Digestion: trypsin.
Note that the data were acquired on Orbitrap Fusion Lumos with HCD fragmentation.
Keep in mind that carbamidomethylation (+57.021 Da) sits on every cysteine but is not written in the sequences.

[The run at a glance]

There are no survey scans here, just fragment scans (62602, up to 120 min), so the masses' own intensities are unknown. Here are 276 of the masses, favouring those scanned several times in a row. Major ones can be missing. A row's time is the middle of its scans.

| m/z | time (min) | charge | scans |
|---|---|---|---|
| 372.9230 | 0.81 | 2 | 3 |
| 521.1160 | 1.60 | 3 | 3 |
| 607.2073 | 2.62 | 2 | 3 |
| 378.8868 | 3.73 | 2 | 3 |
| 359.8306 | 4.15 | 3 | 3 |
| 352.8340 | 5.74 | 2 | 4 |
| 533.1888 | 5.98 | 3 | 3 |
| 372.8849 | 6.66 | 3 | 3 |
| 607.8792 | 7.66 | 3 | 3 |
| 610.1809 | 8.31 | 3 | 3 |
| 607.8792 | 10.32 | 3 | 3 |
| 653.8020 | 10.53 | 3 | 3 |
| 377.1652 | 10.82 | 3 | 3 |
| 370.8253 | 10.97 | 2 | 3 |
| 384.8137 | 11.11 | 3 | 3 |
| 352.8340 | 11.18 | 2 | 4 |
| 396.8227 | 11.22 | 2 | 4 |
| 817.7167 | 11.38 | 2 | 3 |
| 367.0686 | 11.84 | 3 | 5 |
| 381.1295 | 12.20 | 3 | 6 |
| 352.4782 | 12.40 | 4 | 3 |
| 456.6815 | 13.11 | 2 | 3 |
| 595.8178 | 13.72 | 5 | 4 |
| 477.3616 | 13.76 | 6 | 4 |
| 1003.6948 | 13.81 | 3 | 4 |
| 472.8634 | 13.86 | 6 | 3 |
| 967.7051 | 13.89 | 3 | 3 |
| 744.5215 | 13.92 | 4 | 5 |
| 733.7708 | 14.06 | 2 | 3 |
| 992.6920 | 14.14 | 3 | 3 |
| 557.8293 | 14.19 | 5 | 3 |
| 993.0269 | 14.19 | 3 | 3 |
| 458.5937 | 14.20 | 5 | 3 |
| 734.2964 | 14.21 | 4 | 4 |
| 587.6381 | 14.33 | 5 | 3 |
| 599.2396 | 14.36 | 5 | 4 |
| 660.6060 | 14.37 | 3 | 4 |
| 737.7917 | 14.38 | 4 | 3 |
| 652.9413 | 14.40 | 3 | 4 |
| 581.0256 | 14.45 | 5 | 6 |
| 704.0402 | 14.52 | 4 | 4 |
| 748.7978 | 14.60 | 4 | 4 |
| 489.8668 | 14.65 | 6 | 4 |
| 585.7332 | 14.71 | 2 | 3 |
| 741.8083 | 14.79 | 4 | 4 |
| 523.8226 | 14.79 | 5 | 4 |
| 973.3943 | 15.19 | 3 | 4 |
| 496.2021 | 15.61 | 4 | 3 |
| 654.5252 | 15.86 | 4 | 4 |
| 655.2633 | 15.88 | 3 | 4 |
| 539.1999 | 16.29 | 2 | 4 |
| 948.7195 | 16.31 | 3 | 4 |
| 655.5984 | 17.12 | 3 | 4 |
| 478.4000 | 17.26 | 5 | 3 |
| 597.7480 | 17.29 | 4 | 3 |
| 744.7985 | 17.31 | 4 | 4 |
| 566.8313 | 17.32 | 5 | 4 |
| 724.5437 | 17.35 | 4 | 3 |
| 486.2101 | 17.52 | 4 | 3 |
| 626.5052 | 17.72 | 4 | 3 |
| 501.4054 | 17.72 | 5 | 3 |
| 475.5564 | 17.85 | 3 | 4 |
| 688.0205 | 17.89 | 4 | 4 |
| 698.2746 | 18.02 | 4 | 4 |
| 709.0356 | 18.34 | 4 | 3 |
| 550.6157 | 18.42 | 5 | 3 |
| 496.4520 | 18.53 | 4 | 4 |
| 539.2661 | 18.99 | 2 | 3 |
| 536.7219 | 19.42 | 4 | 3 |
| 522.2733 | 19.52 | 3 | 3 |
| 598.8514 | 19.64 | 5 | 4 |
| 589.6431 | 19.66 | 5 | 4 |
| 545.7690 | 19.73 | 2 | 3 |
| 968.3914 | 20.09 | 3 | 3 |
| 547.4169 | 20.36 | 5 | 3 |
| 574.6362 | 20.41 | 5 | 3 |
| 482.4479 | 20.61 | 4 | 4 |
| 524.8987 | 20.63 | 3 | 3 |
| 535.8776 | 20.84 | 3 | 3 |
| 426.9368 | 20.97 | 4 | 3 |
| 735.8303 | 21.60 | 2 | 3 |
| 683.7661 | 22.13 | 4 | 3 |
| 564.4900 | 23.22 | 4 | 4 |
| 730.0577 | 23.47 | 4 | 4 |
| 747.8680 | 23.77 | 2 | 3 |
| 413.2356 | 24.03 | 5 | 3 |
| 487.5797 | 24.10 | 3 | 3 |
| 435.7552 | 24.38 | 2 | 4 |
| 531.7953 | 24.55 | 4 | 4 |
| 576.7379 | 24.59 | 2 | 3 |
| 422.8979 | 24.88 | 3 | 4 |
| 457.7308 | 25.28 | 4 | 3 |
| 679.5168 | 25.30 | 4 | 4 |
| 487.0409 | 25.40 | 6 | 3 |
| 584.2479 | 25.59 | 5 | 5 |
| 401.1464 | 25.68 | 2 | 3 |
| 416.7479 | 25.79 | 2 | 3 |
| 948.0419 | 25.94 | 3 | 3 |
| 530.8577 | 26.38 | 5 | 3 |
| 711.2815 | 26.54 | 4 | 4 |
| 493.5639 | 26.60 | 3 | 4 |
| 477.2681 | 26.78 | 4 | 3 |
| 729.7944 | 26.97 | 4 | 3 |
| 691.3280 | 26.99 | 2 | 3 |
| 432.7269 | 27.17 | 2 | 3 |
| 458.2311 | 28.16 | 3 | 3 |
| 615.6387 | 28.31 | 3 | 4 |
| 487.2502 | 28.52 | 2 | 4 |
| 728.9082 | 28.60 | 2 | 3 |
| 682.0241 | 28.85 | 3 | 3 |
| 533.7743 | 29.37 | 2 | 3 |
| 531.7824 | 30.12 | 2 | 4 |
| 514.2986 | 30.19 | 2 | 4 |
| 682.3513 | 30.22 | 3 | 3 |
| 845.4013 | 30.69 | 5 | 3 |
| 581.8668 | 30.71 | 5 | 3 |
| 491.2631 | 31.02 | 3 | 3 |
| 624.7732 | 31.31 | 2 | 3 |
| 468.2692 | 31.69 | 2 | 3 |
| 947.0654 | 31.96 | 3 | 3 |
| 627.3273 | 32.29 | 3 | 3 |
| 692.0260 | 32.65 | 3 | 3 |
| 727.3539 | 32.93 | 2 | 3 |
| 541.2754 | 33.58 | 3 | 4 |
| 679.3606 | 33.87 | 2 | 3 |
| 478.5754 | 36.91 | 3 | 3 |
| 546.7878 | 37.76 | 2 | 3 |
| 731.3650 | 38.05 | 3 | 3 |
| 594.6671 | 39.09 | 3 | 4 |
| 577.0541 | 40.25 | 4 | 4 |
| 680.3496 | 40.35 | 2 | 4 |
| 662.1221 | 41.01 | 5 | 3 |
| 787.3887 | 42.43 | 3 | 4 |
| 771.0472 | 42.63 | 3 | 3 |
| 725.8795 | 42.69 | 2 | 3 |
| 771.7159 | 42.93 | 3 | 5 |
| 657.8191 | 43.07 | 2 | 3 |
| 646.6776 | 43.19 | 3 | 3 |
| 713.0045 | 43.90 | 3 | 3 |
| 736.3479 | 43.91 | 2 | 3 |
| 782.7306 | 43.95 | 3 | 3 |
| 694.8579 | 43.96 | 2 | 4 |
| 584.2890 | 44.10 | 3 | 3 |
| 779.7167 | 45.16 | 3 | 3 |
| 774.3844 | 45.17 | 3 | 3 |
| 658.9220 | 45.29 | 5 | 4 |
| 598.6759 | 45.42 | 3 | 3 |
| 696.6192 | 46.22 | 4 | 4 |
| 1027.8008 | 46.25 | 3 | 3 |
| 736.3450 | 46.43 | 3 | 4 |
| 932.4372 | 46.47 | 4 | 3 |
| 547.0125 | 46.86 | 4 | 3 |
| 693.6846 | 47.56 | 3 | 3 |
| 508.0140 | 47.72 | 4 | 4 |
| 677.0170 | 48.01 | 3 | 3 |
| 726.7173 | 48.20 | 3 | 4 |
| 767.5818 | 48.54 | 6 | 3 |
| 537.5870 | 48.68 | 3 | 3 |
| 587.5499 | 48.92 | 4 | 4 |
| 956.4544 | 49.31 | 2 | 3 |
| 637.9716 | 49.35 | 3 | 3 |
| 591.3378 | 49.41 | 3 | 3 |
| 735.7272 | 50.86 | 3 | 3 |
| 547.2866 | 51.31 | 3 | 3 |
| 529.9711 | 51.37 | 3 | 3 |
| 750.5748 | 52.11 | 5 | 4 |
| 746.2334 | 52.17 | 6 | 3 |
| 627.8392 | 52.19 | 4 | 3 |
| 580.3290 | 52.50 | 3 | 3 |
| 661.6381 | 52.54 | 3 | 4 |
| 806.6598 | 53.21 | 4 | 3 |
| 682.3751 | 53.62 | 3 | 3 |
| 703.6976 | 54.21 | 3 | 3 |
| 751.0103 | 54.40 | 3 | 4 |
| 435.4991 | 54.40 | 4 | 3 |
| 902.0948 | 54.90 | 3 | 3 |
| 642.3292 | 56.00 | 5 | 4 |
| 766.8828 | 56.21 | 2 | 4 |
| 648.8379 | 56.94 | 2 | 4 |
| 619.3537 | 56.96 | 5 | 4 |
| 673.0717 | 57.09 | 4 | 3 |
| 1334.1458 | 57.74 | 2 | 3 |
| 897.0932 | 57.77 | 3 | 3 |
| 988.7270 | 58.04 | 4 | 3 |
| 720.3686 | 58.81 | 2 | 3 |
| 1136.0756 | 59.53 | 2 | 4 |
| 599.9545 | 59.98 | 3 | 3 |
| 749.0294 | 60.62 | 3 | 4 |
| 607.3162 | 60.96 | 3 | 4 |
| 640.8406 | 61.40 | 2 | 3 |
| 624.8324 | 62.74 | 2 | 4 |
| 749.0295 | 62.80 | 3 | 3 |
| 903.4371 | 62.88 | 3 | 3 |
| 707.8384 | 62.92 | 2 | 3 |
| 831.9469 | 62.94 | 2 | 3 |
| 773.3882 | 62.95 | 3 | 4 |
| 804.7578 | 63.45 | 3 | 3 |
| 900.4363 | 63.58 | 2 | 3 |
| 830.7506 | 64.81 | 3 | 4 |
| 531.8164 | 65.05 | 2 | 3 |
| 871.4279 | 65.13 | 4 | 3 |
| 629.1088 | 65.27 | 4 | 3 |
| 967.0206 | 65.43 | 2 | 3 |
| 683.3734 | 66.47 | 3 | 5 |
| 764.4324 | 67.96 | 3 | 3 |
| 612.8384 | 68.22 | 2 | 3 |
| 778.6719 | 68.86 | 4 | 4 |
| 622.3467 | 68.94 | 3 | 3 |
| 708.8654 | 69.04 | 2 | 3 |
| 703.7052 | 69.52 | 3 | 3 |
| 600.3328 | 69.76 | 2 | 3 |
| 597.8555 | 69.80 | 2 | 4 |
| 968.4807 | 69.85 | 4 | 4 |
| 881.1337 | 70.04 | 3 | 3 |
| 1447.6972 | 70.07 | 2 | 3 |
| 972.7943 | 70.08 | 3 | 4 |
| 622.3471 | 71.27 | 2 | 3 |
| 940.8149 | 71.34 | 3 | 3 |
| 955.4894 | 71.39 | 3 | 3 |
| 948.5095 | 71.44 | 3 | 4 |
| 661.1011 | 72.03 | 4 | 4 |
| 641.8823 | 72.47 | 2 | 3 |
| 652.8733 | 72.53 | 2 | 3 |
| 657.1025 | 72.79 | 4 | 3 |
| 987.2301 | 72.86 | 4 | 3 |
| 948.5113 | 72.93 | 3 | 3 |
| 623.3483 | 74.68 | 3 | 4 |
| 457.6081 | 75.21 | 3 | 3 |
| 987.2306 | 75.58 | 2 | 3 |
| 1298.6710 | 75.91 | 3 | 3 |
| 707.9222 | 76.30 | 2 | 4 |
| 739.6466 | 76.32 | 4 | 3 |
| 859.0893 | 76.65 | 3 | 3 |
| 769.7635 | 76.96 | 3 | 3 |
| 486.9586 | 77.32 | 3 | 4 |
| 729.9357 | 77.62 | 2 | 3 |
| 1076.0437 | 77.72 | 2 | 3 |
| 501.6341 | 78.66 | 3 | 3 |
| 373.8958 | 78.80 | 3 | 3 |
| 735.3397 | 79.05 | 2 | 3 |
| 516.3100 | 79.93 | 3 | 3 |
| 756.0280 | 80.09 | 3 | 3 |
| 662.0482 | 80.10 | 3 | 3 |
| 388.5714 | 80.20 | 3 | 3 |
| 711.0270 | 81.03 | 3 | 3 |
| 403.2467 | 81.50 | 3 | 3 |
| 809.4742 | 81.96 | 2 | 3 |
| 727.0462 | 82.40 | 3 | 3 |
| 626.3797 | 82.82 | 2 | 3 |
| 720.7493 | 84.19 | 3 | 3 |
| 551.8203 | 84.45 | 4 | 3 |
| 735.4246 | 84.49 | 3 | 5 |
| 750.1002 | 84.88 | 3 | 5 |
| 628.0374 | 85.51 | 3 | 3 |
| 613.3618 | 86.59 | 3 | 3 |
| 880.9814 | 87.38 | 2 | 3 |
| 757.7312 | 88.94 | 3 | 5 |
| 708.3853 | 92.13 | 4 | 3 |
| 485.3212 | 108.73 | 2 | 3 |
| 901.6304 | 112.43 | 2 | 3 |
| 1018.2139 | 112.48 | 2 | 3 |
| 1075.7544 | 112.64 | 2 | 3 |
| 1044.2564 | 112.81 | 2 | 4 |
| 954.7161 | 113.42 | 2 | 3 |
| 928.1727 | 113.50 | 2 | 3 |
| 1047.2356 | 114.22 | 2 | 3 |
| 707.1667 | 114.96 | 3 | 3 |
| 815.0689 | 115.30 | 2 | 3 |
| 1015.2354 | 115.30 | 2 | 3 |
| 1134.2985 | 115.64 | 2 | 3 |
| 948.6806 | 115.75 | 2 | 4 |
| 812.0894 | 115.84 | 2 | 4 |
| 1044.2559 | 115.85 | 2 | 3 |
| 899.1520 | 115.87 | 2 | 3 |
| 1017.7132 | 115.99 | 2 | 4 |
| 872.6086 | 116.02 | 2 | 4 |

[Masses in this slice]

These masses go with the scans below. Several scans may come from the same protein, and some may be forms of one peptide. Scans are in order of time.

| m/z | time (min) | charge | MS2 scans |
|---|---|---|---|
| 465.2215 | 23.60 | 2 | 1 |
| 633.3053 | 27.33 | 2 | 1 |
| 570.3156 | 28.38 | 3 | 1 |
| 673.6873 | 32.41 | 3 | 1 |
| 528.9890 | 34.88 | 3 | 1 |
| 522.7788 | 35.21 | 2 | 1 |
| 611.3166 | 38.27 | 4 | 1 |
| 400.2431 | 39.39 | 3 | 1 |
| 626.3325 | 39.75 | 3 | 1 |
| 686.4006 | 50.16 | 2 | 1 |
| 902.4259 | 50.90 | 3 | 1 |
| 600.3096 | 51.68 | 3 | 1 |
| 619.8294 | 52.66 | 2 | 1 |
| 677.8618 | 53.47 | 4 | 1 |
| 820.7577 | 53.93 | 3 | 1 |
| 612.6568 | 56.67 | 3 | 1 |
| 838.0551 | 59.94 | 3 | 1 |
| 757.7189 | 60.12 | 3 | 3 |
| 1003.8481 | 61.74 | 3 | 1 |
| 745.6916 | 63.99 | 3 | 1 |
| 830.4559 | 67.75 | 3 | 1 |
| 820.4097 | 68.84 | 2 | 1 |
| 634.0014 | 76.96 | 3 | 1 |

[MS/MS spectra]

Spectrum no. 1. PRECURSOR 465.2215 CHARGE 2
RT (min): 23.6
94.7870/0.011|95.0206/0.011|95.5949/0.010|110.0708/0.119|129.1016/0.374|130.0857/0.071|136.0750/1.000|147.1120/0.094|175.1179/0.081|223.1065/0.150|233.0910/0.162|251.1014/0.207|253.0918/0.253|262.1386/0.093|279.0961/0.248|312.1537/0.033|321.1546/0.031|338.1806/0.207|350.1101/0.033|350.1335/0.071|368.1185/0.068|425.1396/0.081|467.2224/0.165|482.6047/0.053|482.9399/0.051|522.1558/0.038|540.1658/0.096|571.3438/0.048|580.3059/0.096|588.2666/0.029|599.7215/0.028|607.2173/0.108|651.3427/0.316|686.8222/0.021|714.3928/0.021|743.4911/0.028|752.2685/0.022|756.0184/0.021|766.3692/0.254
Peptide: YDAIEYR, 0.99
Fragment ions: 136.0750: imm Y; 175.1179: y1+; 251.1014: a2+; 279.0961: b2+; 321.1546: y2-NH3+; 338.1806: y2+; 350.1335: b3+; 467.2224: y3+; 580.3059: y4+; 651.3427: y5+; 766.3692: y6+

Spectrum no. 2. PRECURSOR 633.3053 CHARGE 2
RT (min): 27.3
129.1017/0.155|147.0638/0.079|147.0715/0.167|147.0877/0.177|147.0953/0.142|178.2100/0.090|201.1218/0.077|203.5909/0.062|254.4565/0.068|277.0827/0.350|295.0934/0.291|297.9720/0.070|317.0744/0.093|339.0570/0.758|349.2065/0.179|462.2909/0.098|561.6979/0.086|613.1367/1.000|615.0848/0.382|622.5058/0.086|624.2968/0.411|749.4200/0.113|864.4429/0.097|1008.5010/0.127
Peptide: QEGSDTWITTK, 0.99
Fragment ions: 129.1017: y1-H2O+; 349.2065: y3+; 462.2909: y4+; 624.2968: p-H2O++; 749.4200: y6+; 864.4429: y7+; 1008.5010: y9+

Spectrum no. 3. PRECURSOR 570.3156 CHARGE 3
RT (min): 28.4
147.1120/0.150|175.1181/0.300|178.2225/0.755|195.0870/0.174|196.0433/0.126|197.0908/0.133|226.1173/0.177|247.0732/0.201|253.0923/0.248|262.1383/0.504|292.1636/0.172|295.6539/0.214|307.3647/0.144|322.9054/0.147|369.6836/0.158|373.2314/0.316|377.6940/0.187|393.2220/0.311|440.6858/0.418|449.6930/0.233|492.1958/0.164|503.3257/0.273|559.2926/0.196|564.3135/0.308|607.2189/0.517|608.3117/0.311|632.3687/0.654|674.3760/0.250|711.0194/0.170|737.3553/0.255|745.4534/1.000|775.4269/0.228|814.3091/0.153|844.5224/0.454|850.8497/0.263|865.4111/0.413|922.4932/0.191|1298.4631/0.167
Peptide: HGVVSQEQVLESLKR, 0.99
Fragment ions: 175.1181: y1+; 195.0870: b2+; 295.6539: b6-H2O++; 373.2314: y6++; 393.2220: b4+; 503.3257: y4+; 564.3135: p-H2O+++; 608.3117: b6+; 632.3687: y5+; 737.3553: b7+; 745.4534: y6+; 844.5224: y7+; 865.4111: b8+

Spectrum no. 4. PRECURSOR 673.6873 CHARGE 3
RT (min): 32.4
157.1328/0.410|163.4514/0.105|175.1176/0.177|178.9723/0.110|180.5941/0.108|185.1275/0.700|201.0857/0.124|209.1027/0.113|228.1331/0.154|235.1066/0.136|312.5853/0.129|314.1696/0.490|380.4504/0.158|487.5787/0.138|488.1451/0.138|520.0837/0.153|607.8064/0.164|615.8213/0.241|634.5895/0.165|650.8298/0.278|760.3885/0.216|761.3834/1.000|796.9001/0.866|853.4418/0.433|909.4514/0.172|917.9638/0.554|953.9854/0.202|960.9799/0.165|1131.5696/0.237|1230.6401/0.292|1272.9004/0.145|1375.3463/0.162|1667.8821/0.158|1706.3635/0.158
Peptide: LAEIAYQVNEKTENIGAR, 0.90
Fragment ions: 157.1328: a2+; 175.1176: y1+; 185.1275: b2+; 201.0857: internal AE; 228.1331: internal QV; 235.1066: internal AY; 314.1696: b3+; 615.8213: y11++; 760.3885: y7+; 761.3834: y13++; 796.9001: y14++; 853.4418: y15++; 909.4514: y16-NH3++; 917.9638: y16++; 1131.5696: b10+; 1230.6401: y11+

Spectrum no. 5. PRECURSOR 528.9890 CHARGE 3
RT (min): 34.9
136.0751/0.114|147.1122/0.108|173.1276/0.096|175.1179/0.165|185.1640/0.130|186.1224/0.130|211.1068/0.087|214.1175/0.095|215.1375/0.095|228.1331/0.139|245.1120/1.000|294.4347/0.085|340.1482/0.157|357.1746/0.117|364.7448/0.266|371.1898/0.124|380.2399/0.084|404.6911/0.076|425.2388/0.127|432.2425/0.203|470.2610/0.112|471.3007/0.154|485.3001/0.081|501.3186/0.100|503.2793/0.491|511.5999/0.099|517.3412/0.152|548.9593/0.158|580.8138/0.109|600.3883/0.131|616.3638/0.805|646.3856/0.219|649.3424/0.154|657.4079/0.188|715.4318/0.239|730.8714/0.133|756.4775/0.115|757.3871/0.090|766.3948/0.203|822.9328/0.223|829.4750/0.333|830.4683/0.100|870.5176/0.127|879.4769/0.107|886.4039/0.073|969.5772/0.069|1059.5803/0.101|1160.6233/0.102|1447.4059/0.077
Peptide: KKMLVGVNVLADAVK, 0.99
Fragment ions: 147.1122: y1+; 357.1746: internal ADAV; 371.1898: internal LADA; 432.2425: y4+; 485.3001: b9++; 501.3186: b4+; 503.2793: y5+; 600.3883: b5+; 616.3638: y6+; 657.4079: b6+; 715.4318: y7+; 756.4775: b7+; 829.4750: y8+; 870.5176: b8+

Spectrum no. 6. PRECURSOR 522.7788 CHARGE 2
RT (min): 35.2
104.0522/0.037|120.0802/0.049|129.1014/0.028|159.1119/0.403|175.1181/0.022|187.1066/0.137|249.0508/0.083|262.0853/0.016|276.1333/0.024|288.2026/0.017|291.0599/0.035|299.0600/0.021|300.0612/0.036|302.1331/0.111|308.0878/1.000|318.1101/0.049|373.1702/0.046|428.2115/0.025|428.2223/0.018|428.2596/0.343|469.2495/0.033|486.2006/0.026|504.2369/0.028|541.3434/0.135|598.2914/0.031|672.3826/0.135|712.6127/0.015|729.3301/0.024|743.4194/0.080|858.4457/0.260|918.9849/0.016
Peptide: SVDAMIPVGR, 0.99
Fragment ions: 104.0522: imm M; 159.1119: a2+; 175.1181: y1+; 187.1066: b2+; 302.1331: b3+; 318.1101: internal DAM; 373.1702: b4+; 428.2596: y4+; 486.2006: b5-H2O+; 541.3434: y5+; 672.3826: y6+; 743.4194: y7+; 858.4457: y8+

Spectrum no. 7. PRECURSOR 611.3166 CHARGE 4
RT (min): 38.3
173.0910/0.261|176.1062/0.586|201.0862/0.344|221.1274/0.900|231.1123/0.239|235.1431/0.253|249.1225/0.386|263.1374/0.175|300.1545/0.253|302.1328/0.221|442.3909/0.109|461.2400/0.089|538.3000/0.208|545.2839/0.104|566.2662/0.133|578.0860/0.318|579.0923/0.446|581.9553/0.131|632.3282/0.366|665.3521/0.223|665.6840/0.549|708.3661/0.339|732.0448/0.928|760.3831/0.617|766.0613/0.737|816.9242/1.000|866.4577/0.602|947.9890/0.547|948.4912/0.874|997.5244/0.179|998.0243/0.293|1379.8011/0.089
Peptide: FTAEVYVLSKEEGGRHTPFFK, 0.99
Fragment ions: 173.0910: internal TA; 201.0862: internal AE; 221.1274: y3++; 231.1123: b2-H2O+; 235.1431: internal VY-CO; 249.1225: b2+; 263.1374: internal VY; 300.1545: internal AEV; 302.1328: internal TAE; 538.3000: y4+; 632.3282: y16+++; 665.3521: y17+++; 708.3661: y18+++; 732.0448: y19+++; 760.3831: y13++; 816.9242: y14++; 866.4577: y15++; 947.9890: y16++; 948.4912: y16++ isotope; 997.5244: y17++; 998.0243: y17++ isotope

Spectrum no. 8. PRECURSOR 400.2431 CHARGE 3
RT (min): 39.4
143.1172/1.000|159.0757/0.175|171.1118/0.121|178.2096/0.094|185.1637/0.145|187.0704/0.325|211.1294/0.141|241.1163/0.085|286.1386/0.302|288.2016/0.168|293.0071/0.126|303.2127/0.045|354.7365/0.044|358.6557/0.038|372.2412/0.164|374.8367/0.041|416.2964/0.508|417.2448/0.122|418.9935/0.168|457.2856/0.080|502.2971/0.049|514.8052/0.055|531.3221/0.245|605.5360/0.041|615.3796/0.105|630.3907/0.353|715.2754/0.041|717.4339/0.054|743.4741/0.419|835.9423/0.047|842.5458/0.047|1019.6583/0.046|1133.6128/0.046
Peptide: GIDAVLVDIRK, 0.99
Fragment ions: 143.1172: a2+; 159.0757: internal DA-CO; 171.1118: b2+; 187.0704: internal DA; 286.1386: b3+; 303.2127: y2+; 372.2412: y6++; 416.2964: y3+; 514.8052: y9++; 531.3221: y4+; 630.3907: y5+; 743.4741: y6+; 842.5458: y7+

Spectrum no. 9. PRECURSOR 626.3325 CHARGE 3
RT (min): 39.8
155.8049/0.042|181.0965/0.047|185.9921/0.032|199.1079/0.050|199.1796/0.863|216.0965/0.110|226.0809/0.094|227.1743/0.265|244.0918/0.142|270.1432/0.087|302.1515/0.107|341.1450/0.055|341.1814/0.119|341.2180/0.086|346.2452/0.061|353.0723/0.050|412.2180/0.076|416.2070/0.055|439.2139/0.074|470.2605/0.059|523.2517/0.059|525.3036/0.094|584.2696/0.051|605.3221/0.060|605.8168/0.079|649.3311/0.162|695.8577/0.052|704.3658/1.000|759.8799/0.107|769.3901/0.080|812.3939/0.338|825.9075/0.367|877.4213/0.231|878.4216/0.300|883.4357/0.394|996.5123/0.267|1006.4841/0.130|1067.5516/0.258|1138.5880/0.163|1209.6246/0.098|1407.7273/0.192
Peptide: IINEPTAAALAYGMDKAK, 0.99
Fragment ions: 181.0965: internal PT-H2O; 199.1079: internal PT; 199.1796: a2+; 216.0965: internal NE-CO; 226.0809: internal NE-H2O; 227.1743: b2+; 244.0918: internal NE; 270.1432: internal PTA; 341.1450: internal NEP; 341.1814: internal PTAA; 341.2180: b3+; 346.2452: y3+; 412.2180: internal PTAAA; 470.2605: b4+; 525.3036: internal PTAAAL; 605.3221: y12++; 649.3311: y6+; 695.8577: y14-NH3++; 704.3658: y14++; 759.8799: y15-H2O++; 812.3939: y7+; 825.9075: y16++; 883.4357: y8+; 996.5123: y9+; 1067.5516: y10+; 1138.5880: y11+; 1209.6246: y12+; 1407.7273: y14+

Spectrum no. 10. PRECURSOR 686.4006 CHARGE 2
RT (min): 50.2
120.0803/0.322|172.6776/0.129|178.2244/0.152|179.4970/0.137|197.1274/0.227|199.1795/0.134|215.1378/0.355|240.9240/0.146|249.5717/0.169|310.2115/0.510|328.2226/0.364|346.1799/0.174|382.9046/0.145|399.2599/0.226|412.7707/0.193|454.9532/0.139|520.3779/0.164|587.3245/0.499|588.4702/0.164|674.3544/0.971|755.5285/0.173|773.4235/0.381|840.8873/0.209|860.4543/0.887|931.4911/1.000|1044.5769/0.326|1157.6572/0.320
Peptide: ITLLASVSGIAGNR, 0.99
Fragment ions: 197.1274: b2-H2O+; 215.1378: b2+; 310.2115: b3-H2O+; 328.2226: b3+; 346.1799: y3+; 399.2599: internal TLLA; 587.3245: y6+; 674.3544: y7+; 773.4235: y8+; 860.4543: y9+; 931.4911: y10+; 1044.5769: y11+; 1157.6572: y12+

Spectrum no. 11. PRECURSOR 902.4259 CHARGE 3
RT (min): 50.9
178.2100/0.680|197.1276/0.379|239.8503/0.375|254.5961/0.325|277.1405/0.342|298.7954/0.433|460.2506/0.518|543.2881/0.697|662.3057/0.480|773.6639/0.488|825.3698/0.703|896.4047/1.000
Peptide: ASNQGIPVILDDQSDAGQAYSDAVDR, 0.60; else other, 0.40
Fragment ions: 197.1276: internal PV; 460.2506: y4+; 662.3057: y6+; 825.3698: y7+; 896.4047: y8+

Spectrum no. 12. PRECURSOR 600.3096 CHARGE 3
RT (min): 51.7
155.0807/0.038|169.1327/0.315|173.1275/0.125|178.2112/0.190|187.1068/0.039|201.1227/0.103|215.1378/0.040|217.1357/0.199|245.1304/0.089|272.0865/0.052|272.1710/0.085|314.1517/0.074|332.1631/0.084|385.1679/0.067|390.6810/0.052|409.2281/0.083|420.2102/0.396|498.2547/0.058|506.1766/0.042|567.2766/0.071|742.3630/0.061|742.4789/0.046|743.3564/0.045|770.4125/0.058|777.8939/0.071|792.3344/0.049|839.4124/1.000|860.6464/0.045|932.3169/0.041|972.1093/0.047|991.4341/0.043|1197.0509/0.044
Peptide: LMSLIDSSIPGFEHPR, 0.90
Fragment ions: 155.0807: internal PG; 173.1275: internal SL-CO; 201.1227: internal SL; 217.1357: a2+; 245.1304: b2+; 272.1710: y2+; 314.1517: b3-H2O+; 332.1631: b3+; 409.2281: y3+; 420.2102: y7++; 742.3630: y6+; 777.8939: y14++; 839.4124: y7+

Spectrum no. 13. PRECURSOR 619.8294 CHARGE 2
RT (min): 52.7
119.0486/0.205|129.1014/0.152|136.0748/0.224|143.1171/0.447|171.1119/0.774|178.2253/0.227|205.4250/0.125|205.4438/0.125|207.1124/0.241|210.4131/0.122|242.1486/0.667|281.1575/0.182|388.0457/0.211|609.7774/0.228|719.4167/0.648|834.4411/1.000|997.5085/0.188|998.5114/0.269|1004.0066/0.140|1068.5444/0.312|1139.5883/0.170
Peptide: VAAYDGLNRLF, 0.99
Fragment ions: 136.0748: imm Y; 143.1171: a2+; 171.1119: b2+; 242.1486: b3+; 719.4167: y6+; 834.4411: y7+; 997.5085: y8+; 1068.5444: y9+; 1139.5883: y10+

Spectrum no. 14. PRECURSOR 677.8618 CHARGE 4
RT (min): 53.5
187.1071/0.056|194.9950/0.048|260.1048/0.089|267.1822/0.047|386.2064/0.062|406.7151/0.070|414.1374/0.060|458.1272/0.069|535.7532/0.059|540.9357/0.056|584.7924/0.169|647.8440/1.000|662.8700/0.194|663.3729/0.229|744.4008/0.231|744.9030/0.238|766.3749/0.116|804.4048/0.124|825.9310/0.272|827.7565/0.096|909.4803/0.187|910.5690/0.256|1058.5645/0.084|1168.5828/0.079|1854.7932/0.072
Peptide: LKQNNVDFVYYGGYHPELGLILR, 0.60; else other, 0.40
Fragment ions: 406.7151: b7++; 662.8700: y12++; 663.3729: y12++ isotope; 744.4008: y13++; 744.9030: y13++ isotope; 825.9310: y14++; 910.5690: y8+; 1058.5645: b9+

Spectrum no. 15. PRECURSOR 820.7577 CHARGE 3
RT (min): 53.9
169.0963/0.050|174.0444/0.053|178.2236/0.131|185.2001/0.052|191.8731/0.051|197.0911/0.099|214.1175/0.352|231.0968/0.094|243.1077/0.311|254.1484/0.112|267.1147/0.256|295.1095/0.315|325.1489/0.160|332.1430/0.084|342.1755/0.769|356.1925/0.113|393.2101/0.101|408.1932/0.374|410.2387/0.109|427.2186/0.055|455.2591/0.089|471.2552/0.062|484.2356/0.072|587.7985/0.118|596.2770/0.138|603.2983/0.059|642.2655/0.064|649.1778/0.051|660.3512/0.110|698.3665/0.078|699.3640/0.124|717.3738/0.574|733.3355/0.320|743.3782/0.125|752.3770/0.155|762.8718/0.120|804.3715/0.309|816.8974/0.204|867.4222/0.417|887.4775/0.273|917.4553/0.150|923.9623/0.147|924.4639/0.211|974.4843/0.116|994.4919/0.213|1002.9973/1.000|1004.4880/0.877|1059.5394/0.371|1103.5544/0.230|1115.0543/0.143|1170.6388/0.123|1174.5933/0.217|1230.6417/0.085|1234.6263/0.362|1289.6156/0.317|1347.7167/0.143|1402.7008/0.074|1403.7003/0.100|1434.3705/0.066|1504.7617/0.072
Peptide: VNQIGTLTETLDAVSLAHNSGYR via the M+1 peak, 0.90
Protein: Enolase (eno, A0R3B8)
Fragment ions: 197.0911: b2-NH3+; 214.1175: b2+; 231.0968: internal TE; 243.1077: internal NQ; 325.1489: b3-NH3+; 332.1430: internal TET; 342.1755: b3+; 356.1925: internal NQI; 455.2591: b4+; 587.7985: y11++; 596.2770: y5+; 733.3355: y6+; 743.3782: y14-H2O++; 752.3770: y14++; 804.3715: y7+; 816.8974: y15++; 867.4222: y16++; 917.4553: y8+; 923.9623: y17++; 924.4639: y17++ isotope; 974.4843: y18++; 994.4919: y19-NH3++; 1002.9973: y19++; 1004.4880: y9+; 1059.5394: y20++; 1103.5544: y10+; 1115.0543: y21-NH3++; 1170.6388: b11+; 1174.5933: y11+; 1289.6156: y12+; 1402.7008: y13+; 1403.7003: y13+ isotope
Apparently also in the isolation window: M[+15.9949]FLSM[+15.9949]LGIGPSKTEV, 2+, precursor 821.41. Ions: 295.1095: b2+; 408.1932: b3+; 660.3512: y6+; 717.3738: y7+; 887.4775: y9+; 1234.6263: y12+; 1347.7167: y13+

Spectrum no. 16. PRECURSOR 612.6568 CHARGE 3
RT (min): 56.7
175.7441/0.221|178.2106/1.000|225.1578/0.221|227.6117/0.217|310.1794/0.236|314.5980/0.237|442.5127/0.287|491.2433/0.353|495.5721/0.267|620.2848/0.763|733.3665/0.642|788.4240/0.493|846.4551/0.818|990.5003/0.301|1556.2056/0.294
Peptide: VAVLNYQMALLESDAAK, 0.90
Fragment ions: 491.2433: y5+; 620.2848: y6+; 733.3665: y7+; 788.4240: b7+; 846.4551: y8+; 990.5003: b9+

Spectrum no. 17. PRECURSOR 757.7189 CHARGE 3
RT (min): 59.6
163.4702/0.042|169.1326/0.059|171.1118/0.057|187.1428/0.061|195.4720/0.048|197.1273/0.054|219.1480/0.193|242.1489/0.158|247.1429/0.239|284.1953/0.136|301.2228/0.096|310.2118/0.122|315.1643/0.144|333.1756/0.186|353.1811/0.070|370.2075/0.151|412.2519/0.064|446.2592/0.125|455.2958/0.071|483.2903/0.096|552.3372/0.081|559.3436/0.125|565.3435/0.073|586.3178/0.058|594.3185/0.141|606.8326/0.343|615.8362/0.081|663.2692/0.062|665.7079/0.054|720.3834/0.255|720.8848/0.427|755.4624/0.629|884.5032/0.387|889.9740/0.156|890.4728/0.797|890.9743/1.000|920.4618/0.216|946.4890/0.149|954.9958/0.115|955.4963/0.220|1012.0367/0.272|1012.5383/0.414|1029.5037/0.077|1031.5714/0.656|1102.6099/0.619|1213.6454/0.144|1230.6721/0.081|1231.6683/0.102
Peptide: VAEIAGEYLRKGSQCYIEGK, 0.90
Fragment ions: 171.1118: b2+; 315.1643: y3-H2O+; 333.1756: y3+; 446.2592: y4+; 606.8326: b11-H2O++; 615.8362: b11++; 946.4890: b9+; 1102.6099: b10+; 1213.6454: b11-NH3+; 1230.6721: b11+; 1231.6683: b11+ isotope

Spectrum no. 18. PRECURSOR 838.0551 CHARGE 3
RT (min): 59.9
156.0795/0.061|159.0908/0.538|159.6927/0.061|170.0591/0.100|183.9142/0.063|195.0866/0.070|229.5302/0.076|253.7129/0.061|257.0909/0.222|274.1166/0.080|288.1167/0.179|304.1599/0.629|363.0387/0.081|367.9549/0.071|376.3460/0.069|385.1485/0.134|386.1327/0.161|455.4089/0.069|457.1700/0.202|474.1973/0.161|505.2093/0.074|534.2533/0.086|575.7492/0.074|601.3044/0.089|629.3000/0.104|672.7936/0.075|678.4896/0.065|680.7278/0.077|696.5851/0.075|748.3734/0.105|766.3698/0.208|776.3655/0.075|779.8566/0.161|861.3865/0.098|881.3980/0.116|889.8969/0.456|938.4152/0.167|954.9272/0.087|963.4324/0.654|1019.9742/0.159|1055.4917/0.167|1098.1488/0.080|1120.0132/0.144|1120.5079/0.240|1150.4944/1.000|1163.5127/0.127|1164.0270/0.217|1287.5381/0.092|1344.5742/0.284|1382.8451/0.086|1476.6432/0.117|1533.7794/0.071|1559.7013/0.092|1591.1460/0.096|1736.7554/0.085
Peptide: WSEALFGYTIGHPDGDLSFDER, 0.99
Fragment ions: 159.0908: imm W; 195.0866: internal GH; 274.1166: b2+; 288.1167: internal SEA; 304.1599: y2+; 385.1485: b3-H2O+; 474.1973: b4+; 575.7492: y10++; 672.7936: y12++; 766.3698: y6+; 779.8566: y14++; 861.3865: y15++; 881.3980: y7+; 889.8969: y16++; 938.4152: y8+; 954.9272: y17-NH3++; 963.4324: y17++; 1019.9742: y18++; 1120.0132: y20++; 1120.5079: y20++ isotope; 1150.4944: y10+; 1344.5742: y12+

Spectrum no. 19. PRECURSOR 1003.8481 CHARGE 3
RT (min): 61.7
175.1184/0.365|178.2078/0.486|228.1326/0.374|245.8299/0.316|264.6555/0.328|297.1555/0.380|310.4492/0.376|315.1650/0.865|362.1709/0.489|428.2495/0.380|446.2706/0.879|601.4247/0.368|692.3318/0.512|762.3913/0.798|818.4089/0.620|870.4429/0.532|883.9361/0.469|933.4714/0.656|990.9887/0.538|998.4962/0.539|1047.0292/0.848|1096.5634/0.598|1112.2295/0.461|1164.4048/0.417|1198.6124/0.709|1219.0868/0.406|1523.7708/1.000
Peptide: ISNLQDFVLNVDQPEVSLQHATDSALR, 0.90
Fragment ions: 175.1184: y1+; 228.1326: internal NL; 297.1555: b3-H2O+; 315.1650: b3+; 362.1709: internal DFV; 428.2495: b4+; 446.2706: y4+; 762.3913: y14++; 818.4089: b7+; 870.4429: y8+; 883.9361: y16++; 933.4714: y17++; 998.4962: y9+; 1047.0292: y19++; 1096.5634: y20++; 1198.6124: y11+; 1219.0868: y22-NH3++; 1523.7708: y14+

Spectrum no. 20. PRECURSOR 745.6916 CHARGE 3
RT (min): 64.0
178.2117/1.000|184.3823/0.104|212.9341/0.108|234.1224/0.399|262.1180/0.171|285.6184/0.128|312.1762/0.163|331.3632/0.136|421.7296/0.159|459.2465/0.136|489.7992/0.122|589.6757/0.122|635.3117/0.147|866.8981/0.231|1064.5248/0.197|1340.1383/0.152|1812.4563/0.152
Peptide: NFLQYVDSGFYNNTIFHR, 0.90
Fragment ions: 234.1224: a2+; 262.1180: b2+; 312.1762: y2+; 459.2465: y3+; 866.8981: y14++; 1064.5248: y8+

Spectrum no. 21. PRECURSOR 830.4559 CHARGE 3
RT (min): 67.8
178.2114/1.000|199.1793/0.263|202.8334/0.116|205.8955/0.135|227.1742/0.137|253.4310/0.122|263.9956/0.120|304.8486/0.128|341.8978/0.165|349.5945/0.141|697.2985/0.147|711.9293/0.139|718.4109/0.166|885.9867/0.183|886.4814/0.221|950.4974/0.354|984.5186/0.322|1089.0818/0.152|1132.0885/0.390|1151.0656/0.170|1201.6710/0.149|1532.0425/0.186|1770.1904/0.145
Peptide: unidentified

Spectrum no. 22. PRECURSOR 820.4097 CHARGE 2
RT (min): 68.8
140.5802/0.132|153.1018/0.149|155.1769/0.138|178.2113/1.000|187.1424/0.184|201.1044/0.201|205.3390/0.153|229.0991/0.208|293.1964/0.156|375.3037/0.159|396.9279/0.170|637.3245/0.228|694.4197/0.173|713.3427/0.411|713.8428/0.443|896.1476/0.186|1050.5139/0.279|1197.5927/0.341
Peptide: TLPMFNDALSFVER, 0.90
Fragment ions: 187.1424: a2+; 637.3245: y5+; 713.3427: y12++; 713.8428: y12++ isotope; 1050.5139: y9+; 1197.5927: y10+

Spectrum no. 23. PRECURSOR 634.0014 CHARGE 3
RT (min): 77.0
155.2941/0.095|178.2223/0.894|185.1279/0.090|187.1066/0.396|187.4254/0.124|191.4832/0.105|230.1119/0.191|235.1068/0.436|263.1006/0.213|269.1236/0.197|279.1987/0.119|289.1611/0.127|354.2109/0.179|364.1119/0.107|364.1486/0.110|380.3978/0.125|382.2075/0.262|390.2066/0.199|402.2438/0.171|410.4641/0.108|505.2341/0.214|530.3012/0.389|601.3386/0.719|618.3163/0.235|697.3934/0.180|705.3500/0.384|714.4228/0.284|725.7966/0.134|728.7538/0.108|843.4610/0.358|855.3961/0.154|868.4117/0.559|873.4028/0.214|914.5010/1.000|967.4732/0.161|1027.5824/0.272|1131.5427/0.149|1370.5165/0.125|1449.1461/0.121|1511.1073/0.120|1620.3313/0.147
Peptide: DFTQPGNIIAEIAQLNR, 0.99
Fragment ions: 185.1279: internal IA; 230.1119: internal TQ; 235.1068: a2+; 263.1006: b2+; 269.1236: internal PGN; 289.1611: y2+; 364.1486: b3+; 382.2075: internal PGNI; 402.2438: y3+; 530.3012: y4+; 601.3386: y5+; 697.3934: y6-NH3+; 714.4228: y6+; 843.4610: y7+; 855.3961: b8-H2O+; 873.4028: b8+; 914.5010: y8+; 1027.5824: y9+
Apparently also in the isolation window: DVGAAVLAAYVYSLDNTR, 3+, precursor 633.33. Ions: 390.2066: y3+; 505.2341: y4+; 618.3163: y5+; 705.3500: y6+; 868.4117: y7+; 967.4732: y8+

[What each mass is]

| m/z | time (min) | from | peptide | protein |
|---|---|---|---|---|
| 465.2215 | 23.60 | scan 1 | YDAIEYR | - |
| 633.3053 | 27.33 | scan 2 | QEGSDTWITTK | - |
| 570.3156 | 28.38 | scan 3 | HGVVSQEQVLESLKR | - |
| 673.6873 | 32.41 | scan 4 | LAEIAYQVNEKTENIGAR | - |
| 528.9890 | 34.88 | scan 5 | KKMLVGVNVLADAVK | - |
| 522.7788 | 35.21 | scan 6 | SVDAMIPVGR | - |
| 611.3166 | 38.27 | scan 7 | FTAEVYVLSKEEGGRHTPFFK | - |
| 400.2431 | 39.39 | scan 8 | GIDAVLVDIRK | - |
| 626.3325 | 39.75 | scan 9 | IINEPTAAALAYGMDKAK | - |
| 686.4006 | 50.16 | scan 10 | ITLLASVSGIAGNR | - |
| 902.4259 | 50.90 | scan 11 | ASNQGIPVILDDQSDAGQAYSDAVDR (uncertain) | - |
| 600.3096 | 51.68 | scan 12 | LMSLIDSSIPGFEHPR | - |
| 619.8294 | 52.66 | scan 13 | VAAYDGLNRLF | - |
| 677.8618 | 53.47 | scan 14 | LKQNNVDFVYYGGYHPELGLILR (uncertain) | - |
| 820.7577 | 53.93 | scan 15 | VNQIGTLTETLDAVSLAHNSGYR via the M+1 peak | eno |
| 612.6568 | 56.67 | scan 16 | VAVLNYQMALLESDAAK | - |
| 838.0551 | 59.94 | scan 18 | WSEALFGYTIGHPDGDLSFDER | - |
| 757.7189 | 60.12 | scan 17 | VAEIAGEYLRKGSQCYIEGK | - |
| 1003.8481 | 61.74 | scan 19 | ISNLQDFVLNVDQPEVSLQHATDSALR | - |
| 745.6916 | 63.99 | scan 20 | NFLQYVDSGFYNNTIFHR | - |
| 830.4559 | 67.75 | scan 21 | no label | - |
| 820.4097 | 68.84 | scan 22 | TLPMFNDALSFVER | - |
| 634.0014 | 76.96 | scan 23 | DFTQPGNIIAEIAQLNR | - |